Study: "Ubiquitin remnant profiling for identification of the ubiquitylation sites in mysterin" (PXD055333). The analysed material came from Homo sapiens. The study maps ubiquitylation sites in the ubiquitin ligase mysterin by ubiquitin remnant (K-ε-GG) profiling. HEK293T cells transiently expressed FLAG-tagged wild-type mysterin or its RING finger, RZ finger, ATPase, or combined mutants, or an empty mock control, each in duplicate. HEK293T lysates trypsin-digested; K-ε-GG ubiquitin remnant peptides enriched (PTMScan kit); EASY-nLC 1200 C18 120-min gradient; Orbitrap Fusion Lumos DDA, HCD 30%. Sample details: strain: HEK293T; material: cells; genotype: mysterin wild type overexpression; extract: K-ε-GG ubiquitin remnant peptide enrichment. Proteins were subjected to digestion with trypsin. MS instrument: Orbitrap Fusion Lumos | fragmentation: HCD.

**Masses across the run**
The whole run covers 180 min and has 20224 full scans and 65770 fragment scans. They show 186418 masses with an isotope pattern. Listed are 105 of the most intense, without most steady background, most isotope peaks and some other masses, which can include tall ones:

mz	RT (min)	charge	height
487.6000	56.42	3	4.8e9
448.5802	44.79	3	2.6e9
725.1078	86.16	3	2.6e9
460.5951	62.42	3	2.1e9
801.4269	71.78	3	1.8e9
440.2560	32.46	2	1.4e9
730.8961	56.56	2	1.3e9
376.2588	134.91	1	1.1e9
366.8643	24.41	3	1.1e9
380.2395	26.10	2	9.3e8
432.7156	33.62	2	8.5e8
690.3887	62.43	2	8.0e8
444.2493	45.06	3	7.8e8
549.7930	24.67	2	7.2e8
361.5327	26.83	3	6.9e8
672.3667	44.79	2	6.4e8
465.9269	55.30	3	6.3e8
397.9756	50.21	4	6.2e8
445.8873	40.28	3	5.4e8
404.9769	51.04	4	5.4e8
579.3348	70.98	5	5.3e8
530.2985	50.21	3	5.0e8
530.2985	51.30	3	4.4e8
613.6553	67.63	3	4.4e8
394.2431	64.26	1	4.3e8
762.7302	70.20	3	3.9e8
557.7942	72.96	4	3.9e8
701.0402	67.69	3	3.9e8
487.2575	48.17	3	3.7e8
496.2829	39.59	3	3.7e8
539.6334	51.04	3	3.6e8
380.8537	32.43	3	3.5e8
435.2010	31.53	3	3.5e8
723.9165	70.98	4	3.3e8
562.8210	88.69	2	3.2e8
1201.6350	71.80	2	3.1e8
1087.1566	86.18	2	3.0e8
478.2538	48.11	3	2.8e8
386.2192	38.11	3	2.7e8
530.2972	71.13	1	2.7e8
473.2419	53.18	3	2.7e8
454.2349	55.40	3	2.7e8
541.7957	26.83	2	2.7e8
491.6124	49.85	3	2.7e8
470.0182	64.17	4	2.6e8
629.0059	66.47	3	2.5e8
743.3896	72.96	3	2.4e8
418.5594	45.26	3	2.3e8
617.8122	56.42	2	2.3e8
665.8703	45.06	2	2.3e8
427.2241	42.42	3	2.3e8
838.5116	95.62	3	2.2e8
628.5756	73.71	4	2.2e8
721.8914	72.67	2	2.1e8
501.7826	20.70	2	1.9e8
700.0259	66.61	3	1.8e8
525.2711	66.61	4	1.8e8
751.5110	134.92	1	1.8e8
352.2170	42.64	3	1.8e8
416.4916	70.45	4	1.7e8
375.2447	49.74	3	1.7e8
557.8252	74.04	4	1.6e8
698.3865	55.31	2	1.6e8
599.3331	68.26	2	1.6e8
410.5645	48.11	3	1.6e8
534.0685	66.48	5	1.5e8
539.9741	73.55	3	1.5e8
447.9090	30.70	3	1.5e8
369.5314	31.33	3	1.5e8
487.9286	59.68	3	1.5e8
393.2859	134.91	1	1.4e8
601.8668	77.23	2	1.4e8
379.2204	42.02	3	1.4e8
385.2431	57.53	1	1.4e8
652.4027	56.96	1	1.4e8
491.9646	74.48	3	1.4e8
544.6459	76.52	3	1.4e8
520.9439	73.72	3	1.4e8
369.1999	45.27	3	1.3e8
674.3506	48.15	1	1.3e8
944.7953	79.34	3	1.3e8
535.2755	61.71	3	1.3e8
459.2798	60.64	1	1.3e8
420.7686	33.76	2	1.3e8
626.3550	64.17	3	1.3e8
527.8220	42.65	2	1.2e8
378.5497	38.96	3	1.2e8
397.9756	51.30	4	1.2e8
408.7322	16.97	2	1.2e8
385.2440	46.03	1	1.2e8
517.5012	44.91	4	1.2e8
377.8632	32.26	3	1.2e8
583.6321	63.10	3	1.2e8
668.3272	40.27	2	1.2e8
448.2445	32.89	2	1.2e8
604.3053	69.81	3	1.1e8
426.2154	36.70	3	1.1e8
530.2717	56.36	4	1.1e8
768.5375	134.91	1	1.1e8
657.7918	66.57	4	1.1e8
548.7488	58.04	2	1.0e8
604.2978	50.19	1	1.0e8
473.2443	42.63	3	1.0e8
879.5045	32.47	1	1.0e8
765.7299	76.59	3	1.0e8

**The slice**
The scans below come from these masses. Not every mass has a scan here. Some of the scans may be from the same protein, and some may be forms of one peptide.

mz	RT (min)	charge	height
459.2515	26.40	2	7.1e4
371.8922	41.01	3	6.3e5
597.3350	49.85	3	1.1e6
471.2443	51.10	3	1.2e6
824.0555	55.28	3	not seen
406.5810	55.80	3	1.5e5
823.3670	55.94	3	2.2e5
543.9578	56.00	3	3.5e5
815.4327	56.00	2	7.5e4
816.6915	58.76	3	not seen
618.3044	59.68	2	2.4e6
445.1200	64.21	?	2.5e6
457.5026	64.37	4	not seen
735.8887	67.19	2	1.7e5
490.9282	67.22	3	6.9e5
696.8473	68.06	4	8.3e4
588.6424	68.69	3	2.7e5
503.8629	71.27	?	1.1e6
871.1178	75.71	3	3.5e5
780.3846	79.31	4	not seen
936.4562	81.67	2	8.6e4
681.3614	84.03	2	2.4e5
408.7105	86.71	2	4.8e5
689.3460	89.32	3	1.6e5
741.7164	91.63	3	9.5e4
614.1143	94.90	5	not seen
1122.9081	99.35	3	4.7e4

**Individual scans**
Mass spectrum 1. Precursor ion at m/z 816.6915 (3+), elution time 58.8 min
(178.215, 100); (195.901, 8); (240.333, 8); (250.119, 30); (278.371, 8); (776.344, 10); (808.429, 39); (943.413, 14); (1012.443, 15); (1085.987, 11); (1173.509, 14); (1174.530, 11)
Interpreted peaks:
- 943.413: y8+
- 1173.509: y10+ +TE
- 1012.443: y17++
- 1085.987: y18++ +F
- 250.119: a2+
Plausible peptides:
#1 NYFTDK(gg)AASYTEEDENHTAK (60%)
#2 other (40%)

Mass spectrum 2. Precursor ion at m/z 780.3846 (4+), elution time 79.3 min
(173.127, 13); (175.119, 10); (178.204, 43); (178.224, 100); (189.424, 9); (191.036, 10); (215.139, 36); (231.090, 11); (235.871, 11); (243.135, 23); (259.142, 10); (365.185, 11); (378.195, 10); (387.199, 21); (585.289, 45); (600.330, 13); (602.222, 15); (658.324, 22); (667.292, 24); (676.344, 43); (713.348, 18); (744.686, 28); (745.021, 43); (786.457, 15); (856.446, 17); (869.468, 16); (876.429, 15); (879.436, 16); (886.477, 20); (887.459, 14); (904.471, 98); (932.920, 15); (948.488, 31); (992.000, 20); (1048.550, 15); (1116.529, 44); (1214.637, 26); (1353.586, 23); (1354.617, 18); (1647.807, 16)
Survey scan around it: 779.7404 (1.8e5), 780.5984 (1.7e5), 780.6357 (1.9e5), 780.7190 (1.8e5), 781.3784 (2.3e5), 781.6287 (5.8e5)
Interpreted peaks:
- 585.289: y5+
- 713.348: y7+ +GA
- 1116.529: y20++
- 744.686: y20+++
- 676.344: b6+
- 387.199: b7++ +P
- 886.477: b8+ +I
- 658.324: b6-H2O+
- 378.195: b7-H2O++
- 745.021: y20+++ 13C
Plausible peptides:
#1 GAK(gg)GFTPIPGTIEMLHPWNNEGAPPEDK via the M+1 peak (60%)
#2 other (40%)

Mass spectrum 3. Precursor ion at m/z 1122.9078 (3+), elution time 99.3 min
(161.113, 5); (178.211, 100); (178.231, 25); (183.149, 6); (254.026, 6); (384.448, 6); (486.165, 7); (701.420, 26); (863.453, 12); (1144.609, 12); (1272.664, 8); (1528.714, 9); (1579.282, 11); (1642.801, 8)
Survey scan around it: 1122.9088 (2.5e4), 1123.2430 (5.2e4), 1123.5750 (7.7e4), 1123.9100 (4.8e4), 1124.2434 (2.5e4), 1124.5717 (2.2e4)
Interpreted peaks:
- 701.420: y7+
- 1144.609: y11+
- 1272.664: y12+ +Q
- 863.453: y16++
- 183.149: a2+
Plausible peptides:
#1 LPPTLC(cam)TWLK(gg)AMDPQDLQNTEVPIATTAK (60%)
#2 other (40%)

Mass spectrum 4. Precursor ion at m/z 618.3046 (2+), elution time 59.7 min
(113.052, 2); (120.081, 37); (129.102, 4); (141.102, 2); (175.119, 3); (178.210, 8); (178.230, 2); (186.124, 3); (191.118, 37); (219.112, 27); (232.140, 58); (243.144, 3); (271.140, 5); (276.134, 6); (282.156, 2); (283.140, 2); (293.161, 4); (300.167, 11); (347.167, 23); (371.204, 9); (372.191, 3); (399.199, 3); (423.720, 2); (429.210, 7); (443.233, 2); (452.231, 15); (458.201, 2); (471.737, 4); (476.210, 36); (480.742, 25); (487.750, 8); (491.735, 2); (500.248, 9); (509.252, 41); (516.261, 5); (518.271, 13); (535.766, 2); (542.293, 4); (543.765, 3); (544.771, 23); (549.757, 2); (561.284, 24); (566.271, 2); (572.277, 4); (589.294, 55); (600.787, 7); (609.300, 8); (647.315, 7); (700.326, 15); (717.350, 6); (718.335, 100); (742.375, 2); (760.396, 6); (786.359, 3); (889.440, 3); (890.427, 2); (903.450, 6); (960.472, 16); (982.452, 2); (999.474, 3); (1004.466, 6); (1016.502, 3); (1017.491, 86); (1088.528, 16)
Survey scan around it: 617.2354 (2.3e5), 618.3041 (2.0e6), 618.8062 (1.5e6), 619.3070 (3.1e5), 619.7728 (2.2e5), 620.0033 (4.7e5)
Interpreted peaks:
- 175.119: y1+ +R
- 589.294: y5+
- 718.335: y6+ +E
- 960.472: y7+ +K(gg)
- 480.742: y7++
- 276.134: b2+ +QF
- 518.271: b3+ +K(gg)
- 647.315: b4+ +E
- 700.326: y6-H2O+
- 471.737: y7-H2O++
- 609.300: precursor-H2O++
- 120.081: immonium F
Plausible peptides:
#1 QFK(gg)EEDGLR (90%)

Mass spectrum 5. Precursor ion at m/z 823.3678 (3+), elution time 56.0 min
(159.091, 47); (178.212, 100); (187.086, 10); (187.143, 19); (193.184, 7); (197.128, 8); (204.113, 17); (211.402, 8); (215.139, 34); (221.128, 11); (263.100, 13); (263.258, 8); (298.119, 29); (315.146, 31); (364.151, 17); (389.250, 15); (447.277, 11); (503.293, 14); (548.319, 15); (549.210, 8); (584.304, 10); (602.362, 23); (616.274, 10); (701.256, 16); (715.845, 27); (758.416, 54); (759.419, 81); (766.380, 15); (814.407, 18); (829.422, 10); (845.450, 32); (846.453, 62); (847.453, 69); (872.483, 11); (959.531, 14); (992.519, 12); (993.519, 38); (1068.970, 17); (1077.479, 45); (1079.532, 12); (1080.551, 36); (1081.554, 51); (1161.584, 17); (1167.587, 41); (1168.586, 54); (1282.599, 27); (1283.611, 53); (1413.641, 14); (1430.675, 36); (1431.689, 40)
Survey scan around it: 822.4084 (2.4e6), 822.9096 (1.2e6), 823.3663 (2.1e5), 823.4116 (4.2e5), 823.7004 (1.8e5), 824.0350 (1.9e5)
Interpreted peaks:
- 389.250: y2+ +K(gg)K
- 503.293: y3+ +N
- 602.362: y4+ +V
- 959.531: y8+
- 1161.584: y10+ +DS
- 1077.479: y18++
- 315.146: b2+ +WQ
- 1068.970: y18-NH3++
- 298.119: b2-NH3+
- 159.091: immonium W
Plausible peptides:
#1 WQPDTEEEYEDSSGNVVNK(gg)K (75%)
#2 WQPDTEEEYEDSSGNVVNKK(gg) (15%)

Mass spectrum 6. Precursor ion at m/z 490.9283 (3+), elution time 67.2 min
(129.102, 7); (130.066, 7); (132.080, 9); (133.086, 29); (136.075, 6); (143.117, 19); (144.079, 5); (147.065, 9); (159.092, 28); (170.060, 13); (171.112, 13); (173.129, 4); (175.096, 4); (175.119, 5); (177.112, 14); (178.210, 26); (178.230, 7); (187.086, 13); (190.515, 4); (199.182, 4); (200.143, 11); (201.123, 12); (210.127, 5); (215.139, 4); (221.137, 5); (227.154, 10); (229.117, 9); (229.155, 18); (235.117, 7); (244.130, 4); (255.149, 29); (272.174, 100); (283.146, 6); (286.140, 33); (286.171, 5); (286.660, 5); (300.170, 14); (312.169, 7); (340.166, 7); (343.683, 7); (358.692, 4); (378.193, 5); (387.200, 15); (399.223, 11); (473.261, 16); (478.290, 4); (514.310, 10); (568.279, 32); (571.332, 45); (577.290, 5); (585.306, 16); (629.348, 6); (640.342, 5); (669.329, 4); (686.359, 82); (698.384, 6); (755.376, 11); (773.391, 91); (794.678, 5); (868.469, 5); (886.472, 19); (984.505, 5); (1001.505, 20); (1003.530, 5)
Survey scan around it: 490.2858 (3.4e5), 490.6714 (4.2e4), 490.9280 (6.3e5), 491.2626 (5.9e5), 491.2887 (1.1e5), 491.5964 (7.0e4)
Interpreted peaks:
- 175.119: y1+ +R
- 272.174: y2+ +P
- 585.306: y5+ +QQG
- 686.359: y6+ +T
- 343.683: y6++
- 773.391: y7+ +S
- 387.200: y7++
- 171.112: b2+ +GI
- 698.384: b6+
- 886.472: b8+ +ST
- 255.149: y2-NH3+
- 312.169: y3-NH3+
- 568.279: y5-NH3+
- 669.329: y6-NH3+
- 755.376: y7-H2O+
- 378.193: y7-H2O++
- 868.469: b8-H2O+
- 143.117: a2+
- 201.123: int(EV-CO)
- 229.117: int(EV)
- 159.092: immonium W
Plausible peptides:
#1 GILEVWSTQQGPR (99%)

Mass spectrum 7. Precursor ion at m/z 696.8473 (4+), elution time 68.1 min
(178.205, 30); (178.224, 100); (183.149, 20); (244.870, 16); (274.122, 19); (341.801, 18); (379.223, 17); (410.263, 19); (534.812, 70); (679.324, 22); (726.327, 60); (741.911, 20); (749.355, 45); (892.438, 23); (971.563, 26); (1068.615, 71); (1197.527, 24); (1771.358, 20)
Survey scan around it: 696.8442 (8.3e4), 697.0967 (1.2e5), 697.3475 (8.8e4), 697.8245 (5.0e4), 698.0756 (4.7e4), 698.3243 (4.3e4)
Interpreted peaks:
- 971.563: y8+
- 1068.615: y9+ +P
- 534.812: y9++
- 274.122: b2+ +IC(cam)
- 726.327: b6+
Plausible peptides:
#1 IC(cam)SHEVPSC(cam)PIC(cam)LYPPTAAK(gg)ITR (60%)
#2 other (40%)

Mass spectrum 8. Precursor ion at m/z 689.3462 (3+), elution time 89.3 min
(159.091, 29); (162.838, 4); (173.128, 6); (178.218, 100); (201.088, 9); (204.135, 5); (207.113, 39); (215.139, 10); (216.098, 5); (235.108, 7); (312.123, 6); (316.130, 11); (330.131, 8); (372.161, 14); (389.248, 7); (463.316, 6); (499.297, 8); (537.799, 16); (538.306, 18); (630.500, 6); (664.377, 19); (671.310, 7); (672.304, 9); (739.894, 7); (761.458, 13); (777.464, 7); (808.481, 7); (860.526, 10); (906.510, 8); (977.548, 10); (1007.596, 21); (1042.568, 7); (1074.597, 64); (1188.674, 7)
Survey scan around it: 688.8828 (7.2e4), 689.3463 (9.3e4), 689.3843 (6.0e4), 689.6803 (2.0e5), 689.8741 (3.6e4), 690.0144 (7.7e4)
Interpreted peaks:
- 389.248: y2+ +K(gg)K
- 664.377: y4+ +FQ
- 777.464: y5+ +L
- 906.510: y6+ +E
- 977.548: y7+ +A
- 1074.597: y8+ +P
- 537.799: y8++
- 235.108: b2+ +SF
- 499.297: y3-H2O+
- 207.113: a2+
- 201.088: int(EA)
- 316.130: int(WE)
- 330.131: int(EEA)
- 159.091: immonium W
Plausible peptides:
#1 SFWEEAELPAELFQK(gg)K (85%)
#2 other (15%)

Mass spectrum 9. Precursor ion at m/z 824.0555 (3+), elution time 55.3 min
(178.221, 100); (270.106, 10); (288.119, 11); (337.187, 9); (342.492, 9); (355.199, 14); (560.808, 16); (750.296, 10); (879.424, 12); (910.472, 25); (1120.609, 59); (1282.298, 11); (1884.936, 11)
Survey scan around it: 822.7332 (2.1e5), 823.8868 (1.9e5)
Interpreted peaks:
- 910.472: y7+
- 1120.609: y9+ +PI
- 560.808: y9++
- 288.119: b3+ +EGT
- 270.106: b3-H2O+
Plausible peptides:
#1 EGTIC(cam)TESSQQEPITK(gg)SGFTR (60%)
#2 other (40%)

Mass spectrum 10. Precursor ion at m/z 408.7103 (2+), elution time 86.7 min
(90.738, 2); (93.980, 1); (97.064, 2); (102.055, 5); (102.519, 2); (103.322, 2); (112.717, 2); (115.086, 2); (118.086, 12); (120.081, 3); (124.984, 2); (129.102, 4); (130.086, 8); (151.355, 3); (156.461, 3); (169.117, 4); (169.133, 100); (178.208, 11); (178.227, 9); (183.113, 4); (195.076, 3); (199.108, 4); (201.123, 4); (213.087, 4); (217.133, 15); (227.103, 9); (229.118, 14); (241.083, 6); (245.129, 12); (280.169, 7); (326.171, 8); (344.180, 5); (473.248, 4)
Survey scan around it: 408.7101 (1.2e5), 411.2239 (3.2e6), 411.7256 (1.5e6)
Interpreted peaks: none
Plausible peptides: none found

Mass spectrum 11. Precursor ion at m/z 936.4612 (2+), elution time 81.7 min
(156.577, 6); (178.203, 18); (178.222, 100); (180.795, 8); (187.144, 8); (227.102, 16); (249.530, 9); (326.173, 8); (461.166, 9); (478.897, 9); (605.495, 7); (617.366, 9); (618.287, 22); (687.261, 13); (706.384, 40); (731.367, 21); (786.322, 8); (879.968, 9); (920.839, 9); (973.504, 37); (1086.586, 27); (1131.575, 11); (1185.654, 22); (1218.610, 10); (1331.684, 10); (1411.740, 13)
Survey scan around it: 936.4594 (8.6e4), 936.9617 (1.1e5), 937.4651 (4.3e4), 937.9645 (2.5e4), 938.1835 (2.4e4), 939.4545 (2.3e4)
Interpreted peaks:
- 618.287: y5+
- 731.367: y6+ +L
- 973.504: y7+ +K(gg)
- 1086.586: y8+ +L
- 1185.654: y9+ +V
- 1411.740: y11+ +PE
- 706.384: y11++
- 461.166: b4+
- 687.261: b6+ +PE
- 786.322: b7+ +V
- 227.102: int(PE)
- 326.173: int(PEV)
Plausible peptides:
#1 (pyro)-QDFSPEVLK(gg)LANEER (90%)

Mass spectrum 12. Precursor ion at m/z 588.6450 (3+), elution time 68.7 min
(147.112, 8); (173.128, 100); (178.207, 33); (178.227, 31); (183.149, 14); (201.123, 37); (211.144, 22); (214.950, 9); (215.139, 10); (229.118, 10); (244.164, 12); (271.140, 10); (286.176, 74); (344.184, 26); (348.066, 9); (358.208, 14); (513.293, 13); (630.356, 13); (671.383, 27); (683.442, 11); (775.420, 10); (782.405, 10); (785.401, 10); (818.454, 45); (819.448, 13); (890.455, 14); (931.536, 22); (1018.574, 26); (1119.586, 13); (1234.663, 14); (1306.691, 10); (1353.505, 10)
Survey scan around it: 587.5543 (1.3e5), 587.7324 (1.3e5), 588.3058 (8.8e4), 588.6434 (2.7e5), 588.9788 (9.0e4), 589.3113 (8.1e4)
Interpreted peaks:
- 147.112: y1+ +K
- 244.164: y2+ +P
- 358.208: y3+ +N
- 671.383: y5+ +AK(gg)
- 818.454: y6+ +F
- 931.536: y7+ +L
- 1018.574: y8+ +S
- 782.405: y13++
- 201.123: b2+ +SL
- 173.128: a2+
- 229.118: int(LD)
Plausible peptides:
#1 SLESLDTSLFAK(gg)NPK (98%)

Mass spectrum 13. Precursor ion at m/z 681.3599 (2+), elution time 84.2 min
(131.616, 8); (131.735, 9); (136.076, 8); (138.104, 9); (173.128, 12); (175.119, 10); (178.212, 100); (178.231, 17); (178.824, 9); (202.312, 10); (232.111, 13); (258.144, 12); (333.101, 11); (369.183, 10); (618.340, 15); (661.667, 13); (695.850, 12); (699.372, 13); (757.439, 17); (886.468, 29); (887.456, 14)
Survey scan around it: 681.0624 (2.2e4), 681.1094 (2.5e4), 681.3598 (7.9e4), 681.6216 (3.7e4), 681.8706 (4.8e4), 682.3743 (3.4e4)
Interpreted peaks: none
Plausible peptides: no confident match

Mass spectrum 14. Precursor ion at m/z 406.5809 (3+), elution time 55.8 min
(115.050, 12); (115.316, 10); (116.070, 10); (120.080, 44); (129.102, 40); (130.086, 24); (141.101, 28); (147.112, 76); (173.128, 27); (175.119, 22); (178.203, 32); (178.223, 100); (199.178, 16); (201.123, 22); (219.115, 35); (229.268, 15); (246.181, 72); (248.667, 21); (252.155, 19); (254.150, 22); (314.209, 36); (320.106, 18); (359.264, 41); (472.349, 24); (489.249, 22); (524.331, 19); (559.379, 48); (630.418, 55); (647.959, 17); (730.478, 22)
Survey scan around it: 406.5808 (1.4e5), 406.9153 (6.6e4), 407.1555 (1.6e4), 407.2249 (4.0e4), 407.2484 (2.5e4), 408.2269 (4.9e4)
Interpreted peaks:
- 147.112: y1+ +K
- 246.181: y2+ +V
- 359.264: y3+ +L
- 472.349: y4+ +L
- 559.379: y5+ +S
- 630.418: y6+ +A
- 489.249: b3+ +M(ox)VK(gg)
- 129.102: y1-H2O+
- 130.086: y1-NH3+
- 219.115: a2+
- 173.128: int(SL-CO)
- 201.123: int(SL)
- 314.209: int(SLL)
Plausible peptides:
#1 M(ox)VK(gg)VASLLVK (99%)

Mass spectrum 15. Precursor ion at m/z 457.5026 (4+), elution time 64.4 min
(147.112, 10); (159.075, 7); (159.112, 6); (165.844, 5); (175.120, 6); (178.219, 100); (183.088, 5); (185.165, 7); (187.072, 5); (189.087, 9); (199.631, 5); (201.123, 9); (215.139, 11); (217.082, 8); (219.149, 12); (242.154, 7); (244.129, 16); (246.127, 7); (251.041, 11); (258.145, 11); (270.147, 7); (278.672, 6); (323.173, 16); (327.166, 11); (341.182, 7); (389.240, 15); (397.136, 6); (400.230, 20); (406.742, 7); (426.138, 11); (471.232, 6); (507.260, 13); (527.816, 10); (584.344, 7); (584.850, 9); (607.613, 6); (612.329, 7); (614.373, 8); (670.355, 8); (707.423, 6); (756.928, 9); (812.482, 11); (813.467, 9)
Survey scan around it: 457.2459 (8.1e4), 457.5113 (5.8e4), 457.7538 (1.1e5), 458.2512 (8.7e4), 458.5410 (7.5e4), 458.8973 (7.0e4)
Interpreted peaks:
- 175.120: y1+ +R
- 400.230: y3+ +PQ
- 812.482: y7+
- 406.742: y7++
- 527.816: y8++ +K(gg)
- 584.344: y9++ +L
- 217.082: b2+ +DT
- 189.087: a2+
- 584.850: y9++ 13C
Plausible peptides:
#1 DTVAC(cam)ILK(gg)GLNKPQR (85%)
#2 other (15%)

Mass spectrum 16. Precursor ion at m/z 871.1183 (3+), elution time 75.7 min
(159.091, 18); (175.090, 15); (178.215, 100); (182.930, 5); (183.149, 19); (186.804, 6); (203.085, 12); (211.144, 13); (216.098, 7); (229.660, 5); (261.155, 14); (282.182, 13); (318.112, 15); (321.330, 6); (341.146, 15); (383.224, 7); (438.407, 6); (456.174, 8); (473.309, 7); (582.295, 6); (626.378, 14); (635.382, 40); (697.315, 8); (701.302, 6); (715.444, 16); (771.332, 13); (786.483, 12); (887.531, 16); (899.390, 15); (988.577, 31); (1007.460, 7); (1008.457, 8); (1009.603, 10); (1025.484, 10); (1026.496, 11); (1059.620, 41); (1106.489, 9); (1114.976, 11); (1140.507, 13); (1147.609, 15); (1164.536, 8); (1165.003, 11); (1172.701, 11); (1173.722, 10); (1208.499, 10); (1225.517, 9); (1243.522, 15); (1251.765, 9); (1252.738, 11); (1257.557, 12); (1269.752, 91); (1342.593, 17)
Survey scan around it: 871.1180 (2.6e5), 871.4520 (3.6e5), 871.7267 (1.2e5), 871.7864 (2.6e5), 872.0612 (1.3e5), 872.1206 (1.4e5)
Interpreted peaks:
- 261.155: y2+ +NK
- 473.309: y4+ +LV
- 715.444: y5+ +K(gg)
- 786.483: y6+ +A
- 887.531: y7+ +T
- 988.577: y8+ +T
- 1059.620: y9+ +A
- 1172.701: y10+ +I
- 1269.752: y11+ +P
- 635.382: y11++
- 1147.609: y20++
- 203.085: b2+ +AM
- 318.112: b3+ +D
- 771.332: b7+
- 899.390: b8+ +Q
- 1243.522: b11+ +NTE
- 1342.593: b12+ +V
- 1252.738: y11-NH3+
- 626.378: y11-H2O++
- 1225.517: b11-H2O+
- 175.090: a2+
- 183.149: int(PI-CO)
- 211.144: int(PI)
- 216.098: int(NT)
- 282.182: int(PIA)
- 341.146: int(DPQ)
- 456.174: int(DPQD)
Plausible peptides:
#1 AMDPQDLQNTEVPIATTAK(gg)LVNK (99%)

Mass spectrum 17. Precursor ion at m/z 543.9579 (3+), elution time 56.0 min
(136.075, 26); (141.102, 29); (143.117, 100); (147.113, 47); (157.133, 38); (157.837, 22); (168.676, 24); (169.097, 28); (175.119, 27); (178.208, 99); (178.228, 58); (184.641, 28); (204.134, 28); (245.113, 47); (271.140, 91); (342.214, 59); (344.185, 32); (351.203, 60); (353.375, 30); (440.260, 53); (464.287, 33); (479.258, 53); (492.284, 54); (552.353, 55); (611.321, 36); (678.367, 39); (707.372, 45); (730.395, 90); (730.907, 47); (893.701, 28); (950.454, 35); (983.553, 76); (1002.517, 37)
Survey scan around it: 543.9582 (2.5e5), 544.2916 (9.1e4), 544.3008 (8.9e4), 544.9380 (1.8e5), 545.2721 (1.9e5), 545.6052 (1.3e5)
Interpreted peaks:
- 147.113: y1+ +K
- 204.134: y2+ +G
- 351.203: y3+ +F
- 464.287: y4+ +L
- 707.372: y6+ +NE
- 950.454: y8+ +DQ
- 342.214: b2+ +VK(gg)
- 552.353: b4+ +PL
Plausible peptides:
#1 VK(gg)PLQDQNELFGK (99%)

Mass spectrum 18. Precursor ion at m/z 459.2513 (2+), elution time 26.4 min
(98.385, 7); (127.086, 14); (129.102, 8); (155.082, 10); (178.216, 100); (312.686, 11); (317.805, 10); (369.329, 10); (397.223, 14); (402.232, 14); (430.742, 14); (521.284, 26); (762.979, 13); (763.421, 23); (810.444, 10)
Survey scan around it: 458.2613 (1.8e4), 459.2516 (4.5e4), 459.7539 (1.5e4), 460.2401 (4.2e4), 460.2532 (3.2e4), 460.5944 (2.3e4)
Interpreted peaks:
- 521.284: y4+
- 763.421: y5+ +K(gg)
- 430.742: y6++ +P
- 155.082: b2+ +GP
- 397.223: b3+ +K(gg)
- 127.086: a2+
Plausible peptides:
#1 GPK(gg)AFQR (98%)

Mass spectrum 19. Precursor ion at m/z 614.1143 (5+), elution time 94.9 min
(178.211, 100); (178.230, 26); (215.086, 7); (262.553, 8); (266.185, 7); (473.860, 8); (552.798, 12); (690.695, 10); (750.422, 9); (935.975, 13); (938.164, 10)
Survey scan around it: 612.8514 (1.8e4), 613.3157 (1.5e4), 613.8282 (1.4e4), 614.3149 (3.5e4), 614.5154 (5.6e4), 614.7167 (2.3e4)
Interpreted peaks:
- 750.422: y6+
- 552.798: y9++ +PEK
- 935.975: y14++
Plausible peptides:
#1 AGSLKDPDVAELFFK(gg)DDPEKLFSDLR (45%)
#2 AGSLK(gg)DPDVAELFFKDDPEKLFSDLR (10%)
#3 other (45%)

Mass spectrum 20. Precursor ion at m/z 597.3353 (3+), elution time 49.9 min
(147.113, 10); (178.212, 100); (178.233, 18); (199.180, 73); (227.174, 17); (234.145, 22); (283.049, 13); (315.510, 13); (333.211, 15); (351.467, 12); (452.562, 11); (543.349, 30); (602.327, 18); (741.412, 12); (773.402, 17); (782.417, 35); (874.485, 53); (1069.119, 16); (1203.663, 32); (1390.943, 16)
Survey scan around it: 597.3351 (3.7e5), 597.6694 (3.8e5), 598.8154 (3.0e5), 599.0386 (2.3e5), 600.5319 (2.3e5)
Interpreted peaks:
- 147.113: y1+ +K
- 234.145: y2+ +S
- 333.211: y3+ +V
- 543.349: y5+ +PI
- 874.485: y8+ +TET
- 1203.663: y10+ +SK(gg)
- 602.327: y10++
- 782.417: y14++
- 227.174: b2+ +II
- 773.402: y14-H2O++
- 199.180: a2+
Plausible peptides:
#1 IISTTASK(gg)TETPIVSK (90%)

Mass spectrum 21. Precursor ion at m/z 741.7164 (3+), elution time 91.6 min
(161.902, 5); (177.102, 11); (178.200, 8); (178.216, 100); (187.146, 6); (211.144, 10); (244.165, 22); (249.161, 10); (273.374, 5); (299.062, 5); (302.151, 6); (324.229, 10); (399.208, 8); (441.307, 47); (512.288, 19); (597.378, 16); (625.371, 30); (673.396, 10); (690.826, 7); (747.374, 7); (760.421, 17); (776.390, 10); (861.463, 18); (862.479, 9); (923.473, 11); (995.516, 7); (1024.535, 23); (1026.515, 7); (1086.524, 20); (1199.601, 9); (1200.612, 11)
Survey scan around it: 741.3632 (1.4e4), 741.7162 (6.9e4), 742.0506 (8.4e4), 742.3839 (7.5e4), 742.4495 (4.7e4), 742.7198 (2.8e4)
Interpreted peaks:
- 244.165: y2+ +PK
- 673.396: y7+
- 760.421: y8+ +S
- 861.463: y9+ +T
- 1024.535: y10+ +Y
- 776.390: b6+
- 923.473: b7+ +F
- 1086.524: b8+ +Y
- 1199.601: b9+ +I
- 249.161: y5-H2O++
- 177.102: a2+
- 1200.612: b9+ 13C
Plausible peptides:
#1 GFTDK(gg)LFYIYTSGTTGLPK (90%)

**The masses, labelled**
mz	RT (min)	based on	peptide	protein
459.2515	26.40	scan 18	GPK(gg)AFQR	SF3A3
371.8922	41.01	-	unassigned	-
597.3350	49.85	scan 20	IISTTASK(gg)TETPIVSK	VAPB
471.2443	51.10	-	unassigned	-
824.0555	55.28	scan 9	EGTIC(cam)TESSQQEPITK(gg)SGFTR (uncertain)	RNF10, if the peptide is right
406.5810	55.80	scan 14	M(ox)VK(gg)VASLLVK	HPRT1
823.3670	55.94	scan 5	WQPDTEEEYEDSSGNVVNK(gg)K (site uncertain)	SF3A3
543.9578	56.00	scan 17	VK(gg)PLQDQNELFGK	SF3A3
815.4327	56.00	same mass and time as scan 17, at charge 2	VK(gg)PLQDQNELFGK	SF3A3
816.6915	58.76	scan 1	NYFTDK(gg)AASYTEEDENHTAK (uncertain)	DSG2, if the peptide is right
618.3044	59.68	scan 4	QFK(gg)EEDGLR	VAPB
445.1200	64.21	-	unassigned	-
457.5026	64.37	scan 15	DTVAC(cam)ILK(gg)GLNKPQR	DNA2
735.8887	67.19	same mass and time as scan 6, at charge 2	GILEVWSTQQGPR	RAB3GAP2
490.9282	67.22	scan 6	GILEVWSTQQGPR	RAB3GAP2
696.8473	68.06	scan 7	IC(cam)SHEVPSC(cam)PIC(cam)LYPPTAAK(gg)ITR (uncertain)	RNF10, if the peptide is right
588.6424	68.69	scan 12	SLESLDTSLFAK(gg)NPK	SF3A3
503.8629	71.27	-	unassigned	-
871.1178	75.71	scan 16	AMDPQDLQNTEVPIATTAK(gg)LVNK	RAB3GAP2
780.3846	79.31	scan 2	GAK(gg)GFTPIPGTIEMLHPWNNEGAPPEDK via the M+1 peak (uncertain)	DSG2, if the peptide is right
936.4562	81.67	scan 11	(pyro)-QDFSPEVLK(gg)LANEER	RAB3GAP2
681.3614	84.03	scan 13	unassigned	-
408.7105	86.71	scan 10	unassigned	-
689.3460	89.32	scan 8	SFWEEAELPAELFQK(gg)K	DNA2
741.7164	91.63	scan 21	GFTDK(gg)LFYIYTSGTTGLPK	SLC27A4
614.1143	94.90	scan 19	AGSLKDPDVAELFFK(gg)DDPEKLFSDLR (only a guess)	TAOK2, if the peptide is right
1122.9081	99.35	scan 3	LPPTLC(cam)TWLK(gg)AMDPQDLQNTEVPIATTAK (uncertain)	RAB3GAP2, if the peptide is right

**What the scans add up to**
- Scans 4 and 20: 2 peptides of Vesicle-associated membrane protein-associated protein B/C (VAPB, O95292). These scans cover residues 140-155 and 189-197 of its 243 residues.
- Scans 5, 12, 17 and 18: 4 peptides of Splicing factor 3A subunit 3 (SF3A3, Q12874). These scans cover residues 200-212, 292-306, 418-424 and 471-490 of its 501 residues.
- Scans 6, 11 and 16: 3 peptides of Rab3 GTPase-activating protein non-catalytic subunit (RAB3GAP2, Q9H2M9). These scans cover residues 473-485, 949-963 and 1341-1363 of its 1393 residues. Scan 3 may belong here too.
- Scans 8 and 15: 2 peptides of DNA replication ATP-dependent helicase/nuclease DNA2 (DNA2, P51530). These scans cover residues 14-29 and 617-631 of its 1060 residues.